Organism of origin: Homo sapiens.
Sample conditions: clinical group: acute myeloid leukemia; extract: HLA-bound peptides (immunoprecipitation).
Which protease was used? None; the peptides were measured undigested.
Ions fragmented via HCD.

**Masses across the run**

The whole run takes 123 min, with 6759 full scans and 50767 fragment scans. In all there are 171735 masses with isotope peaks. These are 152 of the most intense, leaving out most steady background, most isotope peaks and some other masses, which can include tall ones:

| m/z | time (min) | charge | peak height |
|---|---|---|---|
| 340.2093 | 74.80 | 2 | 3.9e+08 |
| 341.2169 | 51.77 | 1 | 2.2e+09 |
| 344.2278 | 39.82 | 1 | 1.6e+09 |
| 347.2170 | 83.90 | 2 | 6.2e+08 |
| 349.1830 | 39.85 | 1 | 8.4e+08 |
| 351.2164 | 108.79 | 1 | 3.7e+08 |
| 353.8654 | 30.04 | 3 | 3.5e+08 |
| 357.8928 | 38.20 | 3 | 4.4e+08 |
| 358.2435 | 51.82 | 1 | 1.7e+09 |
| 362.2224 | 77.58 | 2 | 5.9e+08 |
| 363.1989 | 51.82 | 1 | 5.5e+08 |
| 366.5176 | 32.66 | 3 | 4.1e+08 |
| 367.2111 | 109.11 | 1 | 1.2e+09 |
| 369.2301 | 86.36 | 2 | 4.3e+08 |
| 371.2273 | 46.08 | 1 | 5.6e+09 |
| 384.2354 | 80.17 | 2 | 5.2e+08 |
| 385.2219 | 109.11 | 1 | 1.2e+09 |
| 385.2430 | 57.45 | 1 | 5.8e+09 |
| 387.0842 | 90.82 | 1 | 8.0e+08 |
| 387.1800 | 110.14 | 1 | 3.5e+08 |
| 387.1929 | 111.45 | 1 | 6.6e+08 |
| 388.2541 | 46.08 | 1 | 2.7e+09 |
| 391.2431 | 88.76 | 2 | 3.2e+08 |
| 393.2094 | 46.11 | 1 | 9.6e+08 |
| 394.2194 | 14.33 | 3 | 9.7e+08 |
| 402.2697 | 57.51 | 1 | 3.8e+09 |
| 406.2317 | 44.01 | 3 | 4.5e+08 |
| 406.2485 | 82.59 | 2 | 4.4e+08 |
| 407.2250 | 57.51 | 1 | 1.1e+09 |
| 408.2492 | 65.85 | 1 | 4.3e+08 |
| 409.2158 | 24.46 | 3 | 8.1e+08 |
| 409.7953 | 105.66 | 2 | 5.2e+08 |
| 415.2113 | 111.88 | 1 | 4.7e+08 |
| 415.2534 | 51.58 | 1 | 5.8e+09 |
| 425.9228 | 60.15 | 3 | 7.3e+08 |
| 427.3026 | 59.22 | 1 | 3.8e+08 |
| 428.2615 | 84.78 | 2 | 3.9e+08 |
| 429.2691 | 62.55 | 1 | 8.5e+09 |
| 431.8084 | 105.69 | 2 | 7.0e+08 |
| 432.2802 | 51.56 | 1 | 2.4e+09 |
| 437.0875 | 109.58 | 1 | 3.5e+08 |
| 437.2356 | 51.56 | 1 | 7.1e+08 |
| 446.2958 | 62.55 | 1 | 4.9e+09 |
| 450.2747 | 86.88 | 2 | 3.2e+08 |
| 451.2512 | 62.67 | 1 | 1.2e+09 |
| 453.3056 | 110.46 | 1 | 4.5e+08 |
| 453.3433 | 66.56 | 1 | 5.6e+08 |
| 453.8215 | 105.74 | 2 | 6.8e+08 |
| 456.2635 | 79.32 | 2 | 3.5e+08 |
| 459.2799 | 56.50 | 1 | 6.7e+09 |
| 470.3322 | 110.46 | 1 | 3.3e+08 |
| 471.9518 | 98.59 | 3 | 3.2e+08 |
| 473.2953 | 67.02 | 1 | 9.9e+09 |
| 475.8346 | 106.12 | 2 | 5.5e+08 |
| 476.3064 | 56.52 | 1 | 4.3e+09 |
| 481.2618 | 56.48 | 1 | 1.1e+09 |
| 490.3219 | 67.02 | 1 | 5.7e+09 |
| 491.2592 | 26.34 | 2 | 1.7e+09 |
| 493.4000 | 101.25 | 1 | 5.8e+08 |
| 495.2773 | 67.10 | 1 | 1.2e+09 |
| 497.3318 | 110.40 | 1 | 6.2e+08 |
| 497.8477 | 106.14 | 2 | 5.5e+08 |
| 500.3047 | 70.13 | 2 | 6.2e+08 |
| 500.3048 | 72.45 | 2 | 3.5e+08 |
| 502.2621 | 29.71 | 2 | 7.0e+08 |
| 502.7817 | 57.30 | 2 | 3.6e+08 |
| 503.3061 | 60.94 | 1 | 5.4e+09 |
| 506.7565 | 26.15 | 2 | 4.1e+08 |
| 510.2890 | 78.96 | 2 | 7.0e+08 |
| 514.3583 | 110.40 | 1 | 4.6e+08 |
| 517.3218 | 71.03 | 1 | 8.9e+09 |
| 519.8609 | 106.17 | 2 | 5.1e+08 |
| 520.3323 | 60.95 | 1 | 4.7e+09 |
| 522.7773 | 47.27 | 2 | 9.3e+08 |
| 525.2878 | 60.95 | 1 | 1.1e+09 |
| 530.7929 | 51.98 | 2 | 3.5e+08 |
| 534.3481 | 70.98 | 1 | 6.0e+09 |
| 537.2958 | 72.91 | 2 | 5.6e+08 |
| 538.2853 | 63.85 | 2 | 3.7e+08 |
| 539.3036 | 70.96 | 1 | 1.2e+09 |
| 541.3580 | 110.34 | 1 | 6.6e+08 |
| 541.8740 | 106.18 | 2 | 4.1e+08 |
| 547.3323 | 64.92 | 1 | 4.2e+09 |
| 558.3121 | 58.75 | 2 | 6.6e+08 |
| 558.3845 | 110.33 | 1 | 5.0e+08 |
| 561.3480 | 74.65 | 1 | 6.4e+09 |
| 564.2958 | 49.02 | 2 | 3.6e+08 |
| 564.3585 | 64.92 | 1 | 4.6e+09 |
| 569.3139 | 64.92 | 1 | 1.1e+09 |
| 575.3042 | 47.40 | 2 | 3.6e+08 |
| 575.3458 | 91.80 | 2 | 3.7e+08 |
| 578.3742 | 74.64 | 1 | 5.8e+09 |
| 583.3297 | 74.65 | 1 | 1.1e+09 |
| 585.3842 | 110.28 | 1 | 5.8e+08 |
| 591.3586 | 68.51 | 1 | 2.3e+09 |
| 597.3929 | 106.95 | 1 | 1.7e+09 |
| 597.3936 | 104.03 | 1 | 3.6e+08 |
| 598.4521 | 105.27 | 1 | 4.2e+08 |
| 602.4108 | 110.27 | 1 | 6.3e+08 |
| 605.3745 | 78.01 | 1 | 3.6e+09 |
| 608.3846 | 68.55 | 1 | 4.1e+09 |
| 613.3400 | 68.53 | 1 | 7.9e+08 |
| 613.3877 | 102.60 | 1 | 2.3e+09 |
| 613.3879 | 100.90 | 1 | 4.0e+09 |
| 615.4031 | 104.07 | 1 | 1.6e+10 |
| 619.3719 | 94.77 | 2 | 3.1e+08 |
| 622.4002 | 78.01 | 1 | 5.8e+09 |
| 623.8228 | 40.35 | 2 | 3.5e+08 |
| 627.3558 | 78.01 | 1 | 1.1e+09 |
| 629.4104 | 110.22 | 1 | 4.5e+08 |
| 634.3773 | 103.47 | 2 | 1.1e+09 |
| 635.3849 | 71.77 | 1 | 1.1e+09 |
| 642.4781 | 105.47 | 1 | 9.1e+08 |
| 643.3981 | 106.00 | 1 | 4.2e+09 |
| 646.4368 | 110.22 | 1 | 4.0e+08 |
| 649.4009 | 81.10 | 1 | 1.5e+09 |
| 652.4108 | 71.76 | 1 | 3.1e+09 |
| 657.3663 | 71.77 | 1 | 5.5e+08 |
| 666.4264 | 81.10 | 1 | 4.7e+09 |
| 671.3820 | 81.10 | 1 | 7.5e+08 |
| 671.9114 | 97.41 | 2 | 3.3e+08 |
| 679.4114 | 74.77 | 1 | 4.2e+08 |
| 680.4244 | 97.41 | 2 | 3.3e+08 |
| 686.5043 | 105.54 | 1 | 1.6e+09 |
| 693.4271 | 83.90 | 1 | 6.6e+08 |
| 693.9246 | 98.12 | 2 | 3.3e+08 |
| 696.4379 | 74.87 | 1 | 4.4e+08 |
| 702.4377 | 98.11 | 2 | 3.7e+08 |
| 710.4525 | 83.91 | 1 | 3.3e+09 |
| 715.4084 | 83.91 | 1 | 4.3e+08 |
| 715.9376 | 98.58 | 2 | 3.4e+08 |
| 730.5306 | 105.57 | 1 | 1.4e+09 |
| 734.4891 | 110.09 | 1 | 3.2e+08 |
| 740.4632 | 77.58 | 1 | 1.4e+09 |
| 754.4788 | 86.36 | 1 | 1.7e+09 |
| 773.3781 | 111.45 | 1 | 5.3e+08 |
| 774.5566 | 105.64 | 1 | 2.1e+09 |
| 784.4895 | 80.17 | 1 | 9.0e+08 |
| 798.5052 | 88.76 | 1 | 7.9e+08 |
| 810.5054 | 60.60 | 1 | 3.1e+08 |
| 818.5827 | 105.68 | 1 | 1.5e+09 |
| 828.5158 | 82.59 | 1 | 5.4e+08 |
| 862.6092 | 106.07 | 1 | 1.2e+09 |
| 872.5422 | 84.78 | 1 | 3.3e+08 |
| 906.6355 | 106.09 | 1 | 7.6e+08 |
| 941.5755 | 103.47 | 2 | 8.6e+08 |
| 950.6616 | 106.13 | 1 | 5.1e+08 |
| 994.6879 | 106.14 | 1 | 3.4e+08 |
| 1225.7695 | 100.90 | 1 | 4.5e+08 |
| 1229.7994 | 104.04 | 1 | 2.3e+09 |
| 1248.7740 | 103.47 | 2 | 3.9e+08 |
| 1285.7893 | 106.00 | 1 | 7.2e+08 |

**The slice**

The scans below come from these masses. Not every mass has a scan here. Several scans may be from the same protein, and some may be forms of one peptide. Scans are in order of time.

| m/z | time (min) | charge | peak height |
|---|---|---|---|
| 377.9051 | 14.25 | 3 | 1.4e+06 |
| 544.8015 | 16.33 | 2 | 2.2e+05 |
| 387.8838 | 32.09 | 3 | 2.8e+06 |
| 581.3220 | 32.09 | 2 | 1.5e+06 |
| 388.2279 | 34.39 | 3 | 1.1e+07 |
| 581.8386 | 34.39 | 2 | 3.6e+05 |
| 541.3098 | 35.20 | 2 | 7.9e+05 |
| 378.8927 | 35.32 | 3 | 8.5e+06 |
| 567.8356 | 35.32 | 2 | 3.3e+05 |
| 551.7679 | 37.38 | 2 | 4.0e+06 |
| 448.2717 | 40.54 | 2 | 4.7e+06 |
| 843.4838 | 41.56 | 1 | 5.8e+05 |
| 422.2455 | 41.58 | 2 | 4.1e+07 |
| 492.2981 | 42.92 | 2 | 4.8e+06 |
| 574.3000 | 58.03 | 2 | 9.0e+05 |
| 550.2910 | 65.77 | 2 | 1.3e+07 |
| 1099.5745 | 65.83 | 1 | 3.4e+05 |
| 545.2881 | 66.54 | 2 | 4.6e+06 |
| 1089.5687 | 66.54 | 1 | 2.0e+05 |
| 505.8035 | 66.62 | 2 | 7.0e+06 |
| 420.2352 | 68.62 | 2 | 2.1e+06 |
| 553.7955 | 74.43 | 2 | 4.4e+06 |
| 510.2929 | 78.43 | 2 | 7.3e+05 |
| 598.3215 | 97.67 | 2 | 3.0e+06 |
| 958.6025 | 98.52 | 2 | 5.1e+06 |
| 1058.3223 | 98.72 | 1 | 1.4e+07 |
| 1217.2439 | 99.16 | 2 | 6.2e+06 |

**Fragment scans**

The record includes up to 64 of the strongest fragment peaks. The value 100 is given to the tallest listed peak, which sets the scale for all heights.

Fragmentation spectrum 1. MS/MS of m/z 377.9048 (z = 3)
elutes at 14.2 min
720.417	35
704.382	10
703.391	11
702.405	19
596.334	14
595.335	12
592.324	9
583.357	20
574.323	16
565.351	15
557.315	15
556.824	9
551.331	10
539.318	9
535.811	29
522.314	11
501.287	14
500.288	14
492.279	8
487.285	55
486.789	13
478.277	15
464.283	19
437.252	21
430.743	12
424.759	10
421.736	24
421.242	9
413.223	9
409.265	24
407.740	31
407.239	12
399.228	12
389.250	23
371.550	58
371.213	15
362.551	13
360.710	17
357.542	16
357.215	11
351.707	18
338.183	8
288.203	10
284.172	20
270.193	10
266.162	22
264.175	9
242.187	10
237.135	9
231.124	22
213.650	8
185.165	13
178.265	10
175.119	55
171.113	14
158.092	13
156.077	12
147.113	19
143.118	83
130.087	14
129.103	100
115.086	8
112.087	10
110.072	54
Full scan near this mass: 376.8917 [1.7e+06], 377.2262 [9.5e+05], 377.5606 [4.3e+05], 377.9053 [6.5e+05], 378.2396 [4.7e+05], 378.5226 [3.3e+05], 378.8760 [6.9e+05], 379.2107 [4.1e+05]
What each peak is:
* 147.113 = y1 +K
* 284.172 = y2 +H
* 583.357 = y5 +SLV
* 720.417 = y6 +H
* 360.710 = y6 2+
* 424.759 = y7 2+ +K
* 171.113 = b2 +AV
* 129.103 = y1-H2O
* 130.087 = y1-NH3
* 266.162 = y2-H2O
* 565.351 = y5-H2O
* 702.405 = y6-H2O
* 703.391 = y6-NH3
* 351.707 = y6-H2O 2+
* 143.118 = a2
* 338.183 = int HSL
* 437.252 = int HSLV
* 110.072 = H immonium
Potential peptides:
1. AVIKHSLVHK	99%

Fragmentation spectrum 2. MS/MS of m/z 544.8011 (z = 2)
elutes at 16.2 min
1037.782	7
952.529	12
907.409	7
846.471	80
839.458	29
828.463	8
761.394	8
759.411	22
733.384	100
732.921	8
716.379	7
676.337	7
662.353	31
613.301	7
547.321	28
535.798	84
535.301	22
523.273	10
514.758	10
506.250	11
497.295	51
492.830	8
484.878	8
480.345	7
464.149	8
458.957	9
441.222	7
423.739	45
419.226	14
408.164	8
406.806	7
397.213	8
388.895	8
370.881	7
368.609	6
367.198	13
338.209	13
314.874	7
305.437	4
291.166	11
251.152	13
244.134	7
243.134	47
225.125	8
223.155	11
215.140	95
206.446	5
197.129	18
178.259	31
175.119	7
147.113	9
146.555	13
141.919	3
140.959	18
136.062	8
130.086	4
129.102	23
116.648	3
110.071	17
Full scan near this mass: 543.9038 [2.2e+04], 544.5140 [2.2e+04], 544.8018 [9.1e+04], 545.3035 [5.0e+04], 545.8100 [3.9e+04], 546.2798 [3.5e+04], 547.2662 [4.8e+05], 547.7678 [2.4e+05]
What each peak is:
* 147.113 = y1 +K
* 291.166 = y3 +SG
* 419.226 = y4 +Q
* 547.321 = y5 +K
* 662.353 = y6 +D
* 733.384 = y7 +A
* 367.198 = y7 2+
* 846.471 = y8 +I
* 423.739 = y8 2+
* 243.134 = b2 +EI
* 129.102 = y1-H2O
* 130.086 = y1-NH3
* 828.463 = y8-H2O
* 225.125 = b2-H2O
* 338.209 = b3-H2O
* 215.140 = a2
* 535.798 = prec-H2O 2+
Potential peptides:
1. EIIADKQSGK	99%

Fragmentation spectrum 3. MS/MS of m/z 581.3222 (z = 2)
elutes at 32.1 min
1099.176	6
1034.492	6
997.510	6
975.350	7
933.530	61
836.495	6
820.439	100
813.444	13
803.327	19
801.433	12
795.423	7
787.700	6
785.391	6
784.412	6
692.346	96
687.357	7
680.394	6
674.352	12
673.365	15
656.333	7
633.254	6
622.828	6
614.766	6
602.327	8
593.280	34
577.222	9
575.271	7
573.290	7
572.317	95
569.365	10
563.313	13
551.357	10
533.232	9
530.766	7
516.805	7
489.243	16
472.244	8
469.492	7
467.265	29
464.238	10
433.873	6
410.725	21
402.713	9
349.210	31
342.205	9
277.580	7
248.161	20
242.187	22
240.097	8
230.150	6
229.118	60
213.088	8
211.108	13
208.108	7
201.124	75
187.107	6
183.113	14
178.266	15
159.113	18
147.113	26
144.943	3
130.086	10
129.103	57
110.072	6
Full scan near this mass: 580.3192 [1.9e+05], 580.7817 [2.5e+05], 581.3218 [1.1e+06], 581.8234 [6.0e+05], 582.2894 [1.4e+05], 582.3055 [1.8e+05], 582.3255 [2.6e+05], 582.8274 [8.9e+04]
What each peak is:
* 147.113 = y1 +K
* 248.161 = y2 +T
* 349.210 = y3 +T
* 464.238 = y4 +D
* 593.280 = y5 +E
* 692.346 = y6 +V
* 820.439 = y7 +K
* 410.725 = y7 2+
* 933.530 = y8 +I
* 467.265 = y8 2+
* 516.805 = y9 2+ +V
* 229.118 = b2 +EV
* 342.205 = b3 +I
* 569.365 = b5 +KV
* 813.444 = b7 +ED
* 129.103 = y1-H2O
* 130.086 = y1-NH3
* 230.150 = y2-H2O
* 575.271 = y5-H2O
* 211.108 = b2-H2O
* 551.357 = b5-H2O
* 680.394 = b6-H2O
* 795.423 = b7-H2O
* 997.510 = b9-H2O
* 201.124 = a2
* 572.317 = prec-H2O 2+
* 242.187 = int IK
* 472.244 = int KVED
Potential peptides:
1. EVIKVEDTTK	99%

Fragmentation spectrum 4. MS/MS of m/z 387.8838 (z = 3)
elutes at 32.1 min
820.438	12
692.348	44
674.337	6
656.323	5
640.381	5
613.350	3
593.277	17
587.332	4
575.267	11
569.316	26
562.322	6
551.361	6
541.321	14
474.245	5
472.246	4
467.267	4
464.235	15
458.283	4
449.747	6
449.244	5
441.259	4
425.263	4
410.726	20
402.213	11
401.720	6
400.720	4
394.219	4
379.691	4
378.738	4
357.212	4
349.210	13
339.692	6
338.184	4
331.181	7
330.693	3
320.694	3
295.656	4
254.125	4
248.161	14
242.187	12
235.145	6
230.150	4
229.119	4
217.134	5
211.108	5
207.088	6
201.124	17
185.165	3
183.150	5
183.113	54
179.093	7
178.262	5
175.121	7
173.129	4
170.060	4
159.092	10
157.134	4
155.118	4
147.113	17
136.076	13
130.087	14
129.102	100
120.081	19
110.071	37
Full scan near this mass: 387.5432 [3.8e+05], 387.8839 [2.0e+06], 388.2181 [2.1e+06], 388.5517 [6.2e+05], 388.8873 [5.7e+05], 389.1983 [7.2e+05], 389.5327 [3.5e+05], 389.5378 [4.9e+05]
Same neutral mass as scan 3, in a different charge state and at about the same time. Recurring here: scan 3's y2, y3, y4, y5, y6, y7, y7 2+ and y8 2+.
What each peak is:
* 147.113 = y1 +K
* 248.161 = y2 +T
* 349.210 = y3 +T
* 464.235 = y4 +D
* 593.277 = y5 +E
* 692.348 = y6 +V
* 820.438 = y7 +K
* 410.726 = y7 2+
* 467.267 = y8 2+ +I
* 229.119 = b2 +EV
* 129.102 = y1-H2O
* 130.087 = y1-NH3
* 230.150 = y2-H2O
* 575.267 = y5-H2O
* 674.337 = y6-H2O
* 401.720 = y7-H2O 2+
* 402.213 = y7-NH3 2+
* 211.108 = b2-H2O
* 551.361 = b5-H2O
* 201.124 = a2
* 357.212 = int KVE
Potential peptides:
1. EVIKVEDTTK	99%

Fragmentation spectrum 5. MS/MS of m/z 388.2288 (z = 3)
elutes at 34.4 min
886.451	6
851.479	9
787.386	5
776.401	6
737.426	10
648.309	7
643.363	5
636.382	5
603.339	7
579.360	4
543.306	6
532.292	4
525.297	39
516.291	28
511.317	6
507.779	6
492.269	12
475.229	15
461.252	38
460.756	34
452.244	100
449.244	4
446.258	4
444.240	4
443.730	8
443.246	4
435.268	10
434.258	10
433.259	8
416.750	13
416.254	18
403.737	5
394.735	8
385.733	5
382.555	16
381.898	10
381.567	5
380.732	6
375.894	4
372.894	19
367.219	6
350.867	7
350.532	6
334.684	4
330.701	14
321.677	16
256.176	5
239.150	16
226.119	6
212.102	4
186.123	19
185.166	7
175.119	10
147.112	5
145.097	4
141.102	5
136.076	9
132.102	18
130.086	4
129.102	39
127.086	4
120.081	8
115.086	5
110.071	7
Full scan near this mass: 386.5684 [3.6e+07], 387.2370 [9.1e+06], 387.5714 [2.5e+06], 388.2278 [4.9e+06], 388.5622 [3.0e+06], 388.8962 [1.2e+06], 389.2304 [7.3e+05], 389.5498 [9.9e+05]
What each peak is:
* 132.102 = y1 +L
* 256.176 = b2 +VR
* 330.701 = b5 2+ +FTR
* 452.244 = b7 2+ +QD
* 516.291 = b8 2+ +K
* 239.150 = b2-NH3
* 120.081 = b2-NH3 2+
* 643.363 = b5-NH3
* 886.451 = b7-NH3
* 443.730 = b7-NH3 2+
* 507.779 = b8-NH3 2+
* 382.555 = prec-NH3 3+
Potential peptides:
1. VRFTRQDKL	99%

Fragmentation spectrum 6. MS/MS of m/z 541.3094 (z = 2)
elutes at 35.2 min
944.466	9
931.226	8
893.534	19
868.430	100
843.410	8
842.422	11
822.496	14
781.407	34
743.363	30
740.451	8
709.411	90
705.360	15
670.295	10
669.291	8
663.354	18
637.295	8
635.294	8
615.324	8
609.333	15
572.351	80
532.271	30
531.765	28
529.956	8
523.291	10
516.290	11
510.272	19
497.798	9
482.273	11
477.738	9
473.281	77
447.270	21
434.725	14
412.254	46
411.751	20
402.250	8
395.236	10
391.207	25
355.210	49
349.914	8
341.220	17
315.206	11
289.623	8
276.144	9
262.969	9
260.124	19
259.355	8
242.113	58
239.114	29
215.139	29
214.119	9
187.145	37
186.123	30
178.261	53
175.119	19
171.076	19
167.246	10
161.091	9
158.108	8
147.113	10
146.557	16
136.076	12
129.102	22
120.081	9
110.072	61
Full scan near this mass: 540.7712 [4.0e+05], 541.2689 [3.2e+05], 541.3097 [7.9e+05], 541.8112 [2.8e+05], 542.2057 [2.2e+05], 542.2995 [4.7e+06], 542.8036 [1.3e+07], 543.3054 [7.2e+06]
What each peak is:
* 175.119 = y1 +R
* 402.250 = y3 +VQ
* 473.281 = y4 +A
* 572.351 = y5 +V
* 709.411 = y6 +H
* 355.210 = y6 2+
* 822.496 = y7 +L
* 411.751 = y7 2+
* 893.534 = y8 +A
* 447.270 = y8 2+
* 497.798 = y9 2+ +T
* 260.124 = b3 +STA
* 510.272 = b5 +LH
* 609.333 = b6 +V
* 171.076 = b2-H2O
* 242.113 = b3-H2O
* 161.091 = a2
* 482.273 = a5
* 110.072 = H immonium
Potential peptides:
1. STALHVAVQR	99%

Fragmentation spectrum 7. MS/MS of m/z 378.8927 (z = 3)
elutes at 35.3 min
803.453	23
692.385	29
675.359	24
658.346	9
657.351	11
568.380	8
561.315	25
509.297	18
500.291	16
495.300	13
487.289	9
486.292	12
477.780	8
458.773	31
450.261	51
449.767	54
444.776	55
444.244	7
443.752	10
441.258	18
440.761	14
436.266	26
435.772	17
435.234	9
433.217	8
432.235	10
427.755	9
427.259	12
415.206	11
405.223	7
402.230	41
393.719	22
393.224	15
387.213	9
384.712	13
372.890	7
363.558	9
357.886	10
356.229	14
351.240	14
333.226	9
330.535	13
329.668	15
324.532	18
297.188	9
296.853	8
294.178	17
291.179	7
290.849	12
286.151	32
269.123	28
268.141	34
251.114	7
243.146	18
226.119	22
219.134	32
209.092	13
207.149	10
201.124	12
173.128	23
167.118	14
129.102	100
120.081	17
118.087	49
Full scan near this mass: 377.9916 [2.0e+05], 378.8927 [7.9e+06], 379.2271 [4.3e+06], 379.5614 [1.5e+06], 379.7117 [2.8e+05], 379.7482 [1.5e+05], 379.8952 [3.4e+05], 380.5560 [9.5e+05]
What each peak is:
* 118.087 = y1 +V
* 219.134 = y2 +T
* 286.151 = b2 +ER
* 433.217 = b3 +F
* 561.315 = b4 +K
* 675.359 = b5 +N
* 803.453 = b6 +K
* 402.230 = b6 2+
* 458.773 = b7 2+ +I
* 509.297 = b8 2+ +T
* 201.124 = y2-H2O
* 268.141 = b2-H2O
* 269.123 = b2-NH3
* 415.206 = b3-H2O
* 657.351 = b5-H2O
* 329.668 = b5-NH3 2+
* 393.224 = b6-H2O 2+
* 393.719 = b6-NH3 2+
* 449.767 = b7-H2O 2+
* 450.261 = b7-NH3 2+
* 500.291 = b8-H2O 2+
* 405.223 = a3
* 372.890 = prec-H2O 3+
* 243.146 = int KN
* 356.229 = int NKI
* 120.081 = F immonium
Potential peptides:
1. ERFKNKITV	99%

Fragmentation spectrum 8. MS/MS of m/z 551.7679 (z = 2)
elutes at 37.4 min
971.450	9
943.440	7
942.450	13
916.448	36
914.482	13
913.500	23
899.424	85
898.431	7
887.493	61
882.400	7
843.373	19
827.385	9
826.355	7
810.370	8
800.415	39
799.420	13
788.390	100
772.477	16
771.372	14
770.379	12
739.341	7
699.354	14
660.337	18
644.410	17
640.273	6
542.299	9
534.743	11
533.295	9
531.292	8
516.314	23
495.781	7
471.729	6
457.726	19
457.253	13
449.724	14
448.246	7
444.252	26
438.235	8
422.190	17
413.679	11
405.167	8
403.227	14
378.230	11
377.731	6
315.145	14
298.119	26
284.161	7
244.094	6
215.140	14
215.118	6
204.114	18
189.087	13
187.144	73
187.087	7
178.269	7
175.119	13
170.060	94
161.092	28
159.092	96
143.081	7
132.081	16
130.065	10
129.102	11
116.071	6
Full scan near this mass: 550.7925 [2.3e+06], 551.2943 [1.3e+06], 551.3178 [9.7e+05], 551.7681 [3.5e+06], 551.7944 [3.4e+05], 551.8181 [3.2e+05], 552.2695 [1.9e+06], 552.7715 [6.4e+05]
What each peak is:
* 161.092 = y2 +AA
* 531.292 = y5 +RDV
* 660.337 = y6 +E
* 788.390 = y7 +Q
* 916.448 = y8 +Q
* 315.145 = b2 +WQ
* 843.373 = b6
* 422.190 = b6 2+
* 942.450 = b7 +V
* 471.729 = b7 2+
* 143.081 = y2-H2O
* 770.379 = y7-H2O
* 771.372 = y7-NH3
* 898.431 = y8-H2O
* 899.424 = y8-NH3
* 449.724 = y8-H2O 2+
* 298.119 = b2-NH3
* 826.355 = b6-NH3
* 413.679 = b6-NH3 2+
* 159.092 = W immonium
Potential peptides:
1. WQQERDVAA	99%

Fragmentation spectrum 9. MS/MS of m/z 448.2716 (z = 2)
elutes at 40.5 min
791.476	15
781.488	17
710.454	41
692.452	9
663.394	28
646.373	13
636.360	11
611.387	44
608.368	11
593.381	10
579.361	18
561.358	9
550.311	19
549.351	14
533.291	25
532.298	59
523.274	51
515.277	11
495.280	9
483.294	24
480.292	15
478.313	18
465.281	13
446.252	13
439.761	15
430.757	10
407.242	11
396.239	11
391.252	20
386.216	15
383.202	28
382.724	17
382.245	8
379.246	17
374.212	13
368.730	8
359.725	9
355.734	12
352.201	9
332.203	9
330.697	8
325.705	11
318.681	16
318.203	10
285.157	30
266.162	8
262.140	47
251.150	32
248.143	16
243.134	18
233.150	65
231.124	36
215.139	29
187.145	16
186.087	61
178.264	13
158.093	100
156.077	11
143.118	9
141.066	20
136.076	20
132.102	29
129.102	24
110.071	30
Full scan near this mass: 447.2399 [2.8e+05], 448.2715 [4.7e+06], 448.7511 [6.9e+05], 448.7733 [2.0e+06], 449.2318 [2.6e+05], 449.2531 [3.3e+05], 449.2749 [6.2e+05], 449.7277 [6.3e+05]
What each peak is:
* 132.102 = y1 +L
* 233.150 = y2 +T
* 483.294 = y4 +HL
* 611.387 = y5 +K
* 710.454 = y6 +V
* 355.734 = y6 2+
* 781.488 = y7 +A
* 391.252 = y7 2+
* 186.087 = b2 +NA
* 285.157 = b3 +V
* 550.311 = b5 +KH
* 663.394 = b6 +L
* 332.203 = b6 2+
* 382.724 = b7 2+ +T
* 215.139 = y2-H2O
* 465.281 = y4-H2O
* 593.381 = y5-H2O
* 692.452 = y6-H2O
* 382.245 = y7-H2O 2+
* 532.298 = b5-H2O
* 533.291 = b5-NH3
* 646.373 = b6-NH3
* 374.212 = b7-NH3 2+
* 158.093 = a2
* 439.761 = prec-NH3 2+
* 251.150 = int HL
* 266.162 = int KH
* 379.246 = int KHL
* 478.313 = int VKHL
* 480.292 = int KHLT
* 110.071 = H immonium
Potential peptides:
1. NAVKHLTL	99%

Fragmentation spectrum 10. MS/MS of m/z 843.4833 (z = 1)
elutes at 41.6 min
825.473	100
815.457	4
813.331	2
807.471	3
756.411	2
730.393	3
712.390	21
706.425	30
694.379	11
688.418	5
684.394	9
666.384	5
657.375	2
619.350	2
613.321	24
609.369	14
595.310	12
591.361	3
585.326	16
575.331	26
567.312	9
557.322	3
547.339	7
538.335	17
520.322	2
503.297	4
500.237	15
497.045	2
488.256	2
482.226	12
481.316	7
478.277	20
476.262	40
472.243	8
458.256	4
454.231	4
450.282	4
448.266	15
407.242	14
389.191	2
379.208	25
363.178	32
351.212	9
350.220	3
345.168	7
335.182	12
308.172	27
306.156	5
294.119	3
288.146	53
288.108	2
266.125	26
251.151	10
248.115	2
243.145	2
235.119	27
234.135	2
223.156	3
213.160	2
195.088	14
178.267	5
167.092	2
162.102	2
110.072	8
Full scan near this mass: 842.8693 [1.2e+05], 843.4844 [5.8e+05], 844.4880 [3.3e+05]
What each peak is:
* 481.316 = y4
* 538.335 = y5 +G
* 609.369 = y6 +A
* 706.425 = y7 +P
* 235.119 = b2 +HP
* 306.156 = b3 +A
* 363.178 = b4 +G
* 500.237 = b5 +H
* 613.321 = b6 +L
* 712.390 = b7 +V
* 213.160 = y2-H2O
* 345.168 = b4-H2O
* 482.226 = b5-H2O
* 595.310 = b6-H2O
* 694.379 = b7-H2O
* 335.182 = a4
* 472.243 = a5
* 585.326 = a6
* 684.394 = a7
* 825.473 = prec-H2O
* 167.092 = int GH-CO
* 195.088 = int GH
* 223.156 = int HL-CO
* 251.151 = int HL
* 266.125 = int AGH
* 308.172 = int GHL
* 350.220 = int HLV
* 379.208 = int AGHL
* 407.242 = int GHLV
* 476.262 = int PAGHL
* 575.331 = int PAGHLV
* 110.072 = H immonium
Potential peptides:
1. HPAGHLVL	99%

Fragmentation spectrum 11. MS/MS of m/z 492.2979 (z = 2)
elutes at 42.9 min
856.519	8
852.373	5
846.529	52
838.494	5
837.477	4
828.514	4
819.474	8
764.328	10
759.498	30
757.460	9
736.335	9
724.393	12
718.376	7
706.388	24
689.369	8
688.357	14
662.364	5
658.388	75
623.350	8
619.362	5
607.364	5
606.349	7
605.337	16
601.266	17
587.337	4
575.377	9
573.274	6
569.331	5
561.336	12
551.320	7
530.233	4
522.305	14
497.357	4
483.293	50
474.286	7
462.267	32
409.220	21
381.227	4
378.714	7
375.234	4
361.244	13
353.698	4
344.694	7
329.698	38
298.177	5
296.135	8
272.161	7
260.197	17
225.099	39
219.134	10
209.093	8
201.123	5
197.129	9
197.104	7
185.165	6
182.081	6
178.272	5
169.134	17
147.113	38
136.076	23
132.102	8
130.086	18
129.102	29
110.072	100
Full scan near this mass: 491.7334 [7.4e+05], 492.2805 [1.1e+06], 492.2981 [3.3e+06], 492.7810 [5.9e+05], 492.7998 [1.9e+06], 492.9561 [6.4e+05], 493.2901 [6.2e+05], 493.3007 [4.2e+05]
What each peak is:
* 147.113 = y1 +K
* 260.197 = y2 +I
* 759.498 = y7
* 846.529 = y8 +S
* 225.099 = b2 +HS
* 724.393 = b7
* 837.477 = b8 +I
* 129.102 = y1-H2O
* 130.086 = y1-NH3
* 828.514 = y8-H2O
* 706.388 = b7-H2O
* 353.698 = b7-H2O 2+
* 819.474 = b8-H2O
* 197.104 = a2
* 483.293 = prec-H2O 2+
* 110.072 = H immonium
Potential peptides:
1. HSTLTLAIK	80%

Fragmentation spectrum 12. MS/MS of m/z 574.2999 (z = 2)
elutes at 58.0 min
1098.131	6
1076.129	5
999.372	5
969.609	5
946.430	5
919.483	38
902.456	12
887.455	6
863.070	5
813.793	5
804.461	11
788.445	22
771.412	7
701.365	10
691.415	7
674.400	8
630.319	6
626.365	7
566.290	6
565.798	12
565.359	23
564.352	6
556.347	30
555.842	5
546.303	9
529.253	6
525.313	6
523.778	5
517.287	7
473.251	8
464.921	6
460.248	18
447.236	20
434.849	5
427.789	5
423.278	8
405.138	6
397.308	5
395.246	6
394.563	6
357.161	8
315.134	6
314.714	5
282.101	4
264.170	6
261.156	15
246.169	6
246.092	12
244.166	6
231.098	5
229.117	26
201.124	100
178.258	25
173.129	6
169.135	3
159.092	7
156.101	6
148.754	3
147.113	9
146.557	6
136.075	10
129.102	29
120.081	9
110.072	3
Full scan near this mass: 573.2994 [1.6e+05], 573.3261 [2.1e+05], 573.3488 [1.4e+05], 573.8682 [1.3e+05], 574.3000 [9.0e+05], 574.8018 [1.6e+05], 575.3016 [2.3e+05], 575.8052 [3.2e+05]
What each peak is:
* 147.113 = y1 +K
* 261.156 = y2 +N
* 447.236 = y3 +W
* 546.303 = y4 +V
* 674.400 = y5 +K
* 788.445 = y6 +N
* 919.483 = y7 +M
* 460.248 = y7 2+
* 229.117 = b2 +DI
* 701.365 = b6
* 887.455 = b7 +W
* 129.102 = y1-H2O
* 771.412 = y6-NH3
* 902.456 = y7-NH3
* 201.124 = a2
* 246.092 = int MN
* 473.251 = int MNKV
* 159.092 = W immonium
Potential peptides:
1. DIMNKVWNK	99%

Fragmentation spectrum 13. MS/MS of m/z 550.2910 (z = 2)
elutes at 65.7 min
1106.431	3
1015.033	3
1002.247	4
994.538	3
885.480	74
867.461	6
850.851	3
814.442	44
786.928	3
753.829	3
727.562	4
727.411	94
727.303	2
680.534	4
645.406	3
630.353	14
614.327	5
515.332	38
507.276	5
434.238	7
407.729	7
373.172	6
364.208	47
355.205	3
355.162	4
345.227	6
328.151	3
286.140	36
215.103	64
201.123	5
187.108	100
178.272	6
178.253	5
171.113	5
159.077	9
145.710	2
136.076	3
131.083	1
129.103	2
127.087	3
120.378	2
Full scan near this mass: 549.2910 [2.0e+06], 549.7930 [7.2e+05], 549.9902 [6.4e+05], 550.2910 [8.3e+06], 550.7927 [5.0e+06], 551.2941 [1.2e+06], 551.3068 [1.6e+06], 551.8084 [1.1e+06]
What each peak is:
* 345.227 = y3 +GRL
* 515.332 = y5 +GL
* 630.353 = y6 +D
* 727.411 = y7 +P
* 364.208 = y7 2+
* 814.442 = y8 +S
* 407.729 = y8 2+
* 885.480 = y9 +A
* 215.103 = b2 +DV
* 286.140 = b3 +A
* 373.172 = b4 +S
* 355.205 = y7-H2O 2+
* 434.238 = y9-H2O 2+
* 355.162 = b4-H2O
* 187.108 = a2
* 131.083 = int AS-CO
* 159.077 = int AS
* 171.113 = int VA
Potential peptides:
1. DVASPDGLGRL	99%

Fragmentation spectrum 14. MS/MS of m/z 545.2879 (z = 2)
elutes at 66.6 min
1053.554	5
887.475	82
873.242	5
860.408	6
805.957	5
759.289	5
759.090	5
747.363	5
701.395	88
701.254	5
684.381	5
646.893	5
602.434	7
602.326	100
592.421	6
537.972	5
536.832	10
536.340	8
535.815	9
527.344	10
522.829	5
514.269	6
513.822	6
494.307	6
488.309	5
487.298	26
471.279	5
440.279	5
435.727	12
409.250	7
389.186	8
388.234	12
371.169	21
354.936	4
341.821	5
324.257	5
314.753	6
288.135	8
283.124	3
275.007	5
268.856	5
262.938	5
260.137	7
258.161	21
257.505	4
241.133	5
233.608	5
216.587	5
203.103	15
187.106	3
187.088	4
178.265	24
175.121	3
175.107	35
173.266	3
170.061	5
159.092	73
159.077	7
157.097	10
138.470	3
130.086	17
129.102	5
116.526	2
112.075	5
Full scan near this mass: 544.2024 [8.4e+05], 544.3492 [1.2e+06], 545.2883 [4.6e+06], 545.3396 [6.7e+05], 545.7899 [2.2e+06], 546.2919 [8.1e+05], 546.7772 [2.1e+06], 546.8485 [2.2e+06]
What each peak is:
* 175.121 = y1 +R
* 388.234 = y3 +VN
* 487.298 = y4 +V
* 602.326 = y5 +D
* 701.395 = y6 +V
* 887.475 = y7 +W
* 203.103 = b2 +TT
* 389.186 = b3 +W
* 435.727 = y7-NH3 2+
* 371.169 = b3-H2O
* 175.107 = a2
* 260.137 = int TW-CO
* 288.135 = int TW
* 159.092 = W immonium
Potential peptides:
1. TTWVDVVNR	99%

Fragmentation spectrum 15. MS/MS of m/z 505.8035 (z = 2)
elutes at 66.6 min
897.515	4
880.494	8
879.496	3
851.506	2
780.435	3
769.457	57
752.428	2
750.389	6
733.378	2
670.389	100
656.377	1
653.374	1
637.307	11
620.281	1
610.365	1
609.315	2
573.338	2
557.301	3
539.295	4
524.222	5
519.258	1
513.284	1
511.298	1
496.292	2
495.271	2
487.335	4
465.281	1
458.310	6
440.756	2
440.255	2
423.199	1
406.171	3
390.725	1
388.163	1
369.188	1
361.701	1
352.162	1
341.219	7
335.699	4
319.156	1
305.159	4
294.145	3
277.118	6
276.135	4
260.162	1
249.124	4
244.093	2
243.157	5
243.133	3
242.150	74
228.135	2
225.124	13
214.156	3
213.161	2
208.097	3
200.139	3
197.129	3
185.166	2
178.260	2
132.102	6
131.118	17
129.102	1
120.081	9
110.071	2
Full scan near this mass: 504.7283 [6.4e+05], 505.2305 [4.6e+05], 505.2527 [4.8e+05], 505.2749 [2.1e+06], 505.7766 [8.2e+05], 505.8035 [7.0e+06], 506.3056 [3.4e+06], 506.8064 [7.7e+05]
What each peak is:
* 132.102 = y1 +L
* 458.310 = y4 +RAV
* 573.338 = y5 +D
* 670.389 = y6 +P
* 335.699 = y6 2+
* 769.457 = y7 +V
* 897.515 = y8 +Q
* 242.150 = b2 +LQ
* 341.219 = b3 +V
* 780.435 = b7
* 390.725 = b7 2+
* 879.496 = b8 +V
* 440.255 = b8 2+
* 213.161 = y2-H2O
* 752.428 = y7-NH3
* 880.494 = y8-NH3
* 440.756 = y8-NH3 2+
* 225.124 = b2-NH3
* 214.156 = a2
* 851.506 = a8
* 197.129 = int VP
* 200.139 = int QV-CO
* 228.135 = int QV
* 369.188 = int PDR
* 539.295 = int PDRAV
Potential peptides:
1. LQVPDRAVL	99%

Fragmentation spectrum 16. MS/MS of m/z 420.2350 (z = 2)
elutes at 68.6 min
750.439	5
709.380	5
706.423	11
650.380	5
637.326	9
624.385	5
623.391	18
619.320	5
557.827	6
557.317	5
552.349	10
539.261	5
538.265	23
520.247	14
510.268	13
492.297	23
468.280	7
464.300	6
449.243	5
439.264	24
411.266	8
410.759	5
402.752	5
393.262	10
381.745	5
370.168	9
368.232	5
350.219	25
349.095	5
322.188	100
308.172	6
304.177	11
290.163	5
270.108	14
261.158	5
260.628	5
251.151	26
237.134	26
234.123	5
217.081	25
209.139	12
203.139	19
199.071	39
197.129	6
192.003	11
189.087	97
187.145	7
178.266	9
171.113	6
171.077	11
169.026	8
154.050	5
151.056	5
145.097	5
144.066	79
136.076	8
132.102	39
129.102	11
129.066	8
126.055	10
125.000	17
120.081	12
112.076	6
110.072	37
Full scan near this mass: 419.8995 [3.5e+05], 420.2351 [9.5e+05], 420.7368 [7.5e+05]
What each peak is:
* 132.102 = y1 +L
* 203.139 = y2 +A
* 439.264 = y4 +HV
* 552.349 = y5 +L
* 623.391 = y6 +A
* 217.081 = b2 +DT
* 538.265 = b5 +ALH
* 637.326 = b6 +V
* 706.423 = y7-H2O
* 199.071 = b2-H2O
* 270.108 = b3-H2O
* 520.247 = b5-H2O
* 260.628 = b5-H2O 2+
* 619.320 = b6-H2O
* 189.087 = a2
* 510.268 = a5
* 171.113 = int VA
* 209.139 = int HV-CO
* 237.134 = int HV
* 251.151 = int LH
* 308.172 = int HVA
* 322.188 = int ALH
* 350.219 = int LHV
* 110.072 = H immonium
Potential peptides:
1. DTALHVAL	99%

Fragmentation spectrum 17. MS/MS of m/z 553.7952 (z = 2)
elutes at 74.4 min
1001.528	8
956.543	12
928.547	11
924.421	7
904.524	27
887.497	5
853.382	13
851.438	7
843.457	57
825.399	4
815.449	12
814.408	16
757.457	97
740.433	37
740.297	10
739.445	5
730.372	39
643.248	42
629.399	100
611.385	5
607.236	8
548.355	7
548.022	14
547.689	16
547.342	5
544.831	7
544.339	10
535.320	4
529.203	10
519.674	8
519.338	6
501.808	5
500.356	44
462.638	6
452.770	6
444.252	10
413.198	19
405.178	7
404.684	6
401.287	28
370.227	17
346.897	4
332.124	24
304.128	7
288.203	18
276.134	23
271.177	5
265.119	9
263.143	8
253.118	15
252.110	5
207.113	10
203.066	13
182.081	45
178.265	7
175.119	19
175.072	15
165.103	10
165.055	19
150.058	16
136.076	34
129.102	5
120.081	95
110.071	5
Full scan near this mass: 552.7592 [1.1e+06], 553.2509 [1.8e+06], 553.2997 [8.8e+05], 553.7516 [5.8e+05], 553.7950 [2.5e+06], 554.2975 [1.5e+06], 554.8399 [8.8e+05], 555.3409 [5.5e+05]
What each peak is:
* 175.119 = y1 +R
* 288.203 = y2 +L
* 401.287 = y3 +I
* 500.356 = y4 +V
* 629.399 = y5 +E
* 757.457 = y6 +Q
* 904.524 = y7 +F
* 452.770 = y7 2+
* 203.066 = b2 +DS
* 607.236 = b5 +FQE
* 271.177 = y2-NH3
* 611.385 = y5-H2O
* 739.445 = y6-H2O
* 740.433 = y6-NH3
* 370.227 = y6-H2O 2+
* 887.497 = y7-NH3
* 444.252 = y7-NH3 2+
* 332.124 = b3-H2O
* 175.072 = a2
* 276.134 = int FQ
* 405.178 = int FQE
* 120.081 = F immonium
Potential peptides:
1. DSFQEVILR	99%
Apparently also in the isolation window: DEFHNPLAY (2+), giving y1 182.081, y2 253.118, b4 529.203, b5 643.248, b6 740.297, b7 853.382, b8 924.421

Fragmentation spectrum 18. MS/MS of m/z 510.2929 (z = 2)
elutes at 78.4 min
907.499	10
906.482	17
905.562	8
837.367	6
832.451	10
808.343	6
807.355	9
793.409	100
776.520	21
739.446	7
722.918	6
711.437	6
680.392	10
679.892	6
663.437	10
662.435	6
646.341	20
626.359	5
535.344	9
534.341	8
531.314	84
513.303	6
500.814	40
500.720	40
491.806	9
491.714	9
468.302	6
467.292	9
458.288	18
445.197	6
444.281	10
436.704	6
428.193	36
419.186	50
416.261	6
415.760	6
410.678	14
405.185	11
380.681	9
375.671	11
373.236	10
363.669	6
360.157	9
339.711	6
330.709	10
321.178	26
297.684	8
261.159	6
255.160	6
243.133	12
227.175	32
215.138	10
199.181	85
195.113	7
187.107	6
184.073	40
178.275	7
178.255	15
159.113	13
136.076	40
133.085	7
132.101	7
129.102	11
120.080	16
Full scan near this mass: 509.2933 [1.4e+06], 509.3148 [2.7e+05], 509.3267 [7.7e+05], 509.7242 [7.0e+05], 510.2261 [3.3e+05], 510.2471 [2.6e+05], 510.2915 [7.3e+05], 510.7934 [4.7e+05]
What each peak is:
* 321.178 = y3 +SSK
* 531.314 = y5 +PI
* 646.341 = y6 +D
* 793.409 = y7 +F
* 227.175 = b2 +LL
* 129.102 = y1-H2O
* 513.303 = y5-H2O
* 199.181 = a2
* 360.157 = int FDP
* 120.080 = F immonium
Potential peptides:
1. LLFDPISSK	99%

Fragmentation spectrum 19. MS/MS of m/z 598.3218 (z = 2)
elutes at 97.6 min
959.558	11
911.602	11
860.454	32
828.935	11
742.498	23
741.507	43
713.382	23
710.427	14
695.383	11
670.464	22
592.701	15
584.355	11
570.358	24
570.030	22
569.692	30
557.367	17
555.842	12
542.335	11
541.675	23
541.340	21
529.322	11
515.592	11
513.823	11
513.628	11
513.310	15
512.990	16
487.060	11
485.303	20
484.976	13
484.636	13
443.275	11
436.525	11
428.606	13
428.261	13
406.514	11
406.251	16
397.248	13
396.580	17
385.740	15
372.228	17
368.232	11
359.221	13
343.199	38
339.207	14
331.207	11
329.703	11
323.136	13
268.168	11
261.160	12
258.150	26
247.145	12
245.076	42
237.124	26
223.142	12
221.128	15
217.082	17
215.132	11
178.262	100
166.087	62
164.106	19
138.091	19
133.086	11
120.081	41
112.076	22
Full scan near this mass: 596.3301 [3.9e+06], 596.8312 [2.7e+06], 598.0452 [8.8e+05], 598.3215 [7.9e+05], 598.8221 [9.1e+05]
What each peak is:
* 166.087 = y1 +F
* 237.124 = y2 +A
* 710.427 = y6
* 245.076 = b2 +DE
* 713.382 = b6
* 860.454 = b7 +F
* 695.383 = b6-H2O
* 217.082 = a2
* 120.081 = F immonium
Potential peptides:
1. DELQKVFVAF	99%

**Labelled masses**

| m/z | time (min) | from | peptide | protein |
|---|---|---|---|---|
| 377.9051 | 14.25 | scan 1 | AVIKHSLVHK | PUM3 |
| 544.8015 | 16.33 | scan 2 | EIIADKQSGK | HNRNPA0 |
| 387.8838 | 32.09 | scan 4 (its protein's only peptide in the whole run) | EVIKVEDTTK | ARMCX5 (rests on one peptide) |
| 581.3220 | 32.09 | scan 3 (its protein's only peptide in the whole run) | EVIKVEDTTK | ARMCX5 (rests on one peptide) |
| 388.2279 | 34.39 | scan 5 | VRFTRQDKL | ZBTB7A (or a close relative) |
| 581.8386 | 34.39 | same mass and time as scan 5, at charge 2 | VRFTRQDKL | ZBTB7A (or a close relative) |
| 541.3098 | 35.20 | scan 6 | STALHVAVQR | MIB2 |
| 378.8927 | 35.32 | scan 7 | ERFKNKITV | RPL22L1 |
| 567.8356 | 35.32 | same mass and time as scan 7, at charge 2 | ERFKNKITV | RPL22L1 |
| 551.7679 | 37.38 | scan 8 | WQQERDVAA | MIA3 |
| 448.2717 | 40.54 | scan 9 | NAVKHLTL | VPS13B |
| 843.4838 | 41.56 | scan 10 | HPAGHLVL | PUM3 |
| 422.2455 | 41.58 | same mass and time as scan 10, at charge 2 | HPAGHLVL | PUM3 |
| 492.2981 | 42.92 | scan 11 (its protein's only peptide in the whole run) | HSTLTLAIK (uncertain) | PCDH15, if the peptide is right (rests on one peptide) |
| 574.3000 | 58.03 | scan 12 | DIMNKVWNK | VPS13B |
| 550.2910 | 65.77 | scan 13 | DVASPDGLGRL | ZBTB7A |
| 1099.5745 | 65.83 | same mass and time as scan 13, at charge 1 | DVASPDGLGRL | ZBTB7A |
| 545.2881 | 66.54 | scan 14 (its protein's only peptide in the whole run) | TTWVDVVNR | PDZD7 (rests on one peptide) |
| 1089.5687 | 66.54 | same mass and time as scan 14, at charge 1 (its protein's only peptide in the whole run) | TTWVDVVNR | PDZD7 (rests on one peptide) |
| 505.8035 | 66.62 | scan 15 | LQVPDRAVL | MIA3 |
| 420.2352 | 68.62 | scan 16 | DTALHVAL | MIB2 |
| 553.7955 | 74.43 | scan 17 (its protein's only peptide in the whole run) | DSFQEVILR | ZNF430 (or a close relative) (rests on one peptide) |
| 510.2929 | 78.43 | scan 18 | LLFDPISSK | DCAF10 |
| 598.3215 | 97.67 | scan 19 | DELQKVFVAF | VPS13B |
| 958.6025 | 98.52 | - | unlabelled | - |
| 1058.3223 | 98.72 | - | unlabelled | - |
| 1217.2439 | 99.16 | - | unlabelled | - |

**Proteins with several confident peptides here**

- Scans 1 and 10: 2 peptides of Pumilio homolog 3 (PUM3, Q15397). These scans cover residues 321-330 and 551-558 of its 648 residues.
- Scans 5 and 13: 2 peptides of Zinc finger and BTB domain-containing protein 7A (ZBTB7A, O95365). These scans cover residues 417-425 and 546-556 of its 584 residues. 1 of the peptides could also come from a close relative.
- Scans 6 and 16: 2 peptides of E3 ubiquitin-protein ligase MIB2 (MIB2, Q96AX9). These scans cover residues 532-541 and 702-709 of its 955 residues.
- Scans 8 and 15: 2 peptides of Transport and Golgi organization protein 1 homolog (MIA3, Q5JRA6). These scans cover residues 657-665 and 758-766 of its 1907 residues.
- Scans 9, 12 and 19: 3 peptides of Intermembrane lipid transfer protein VPS13B (VPS13B, Q7Z7G8). These scans cover residues 1062-1069, 1231-1239 and 2384-2393 of its 4022 residues.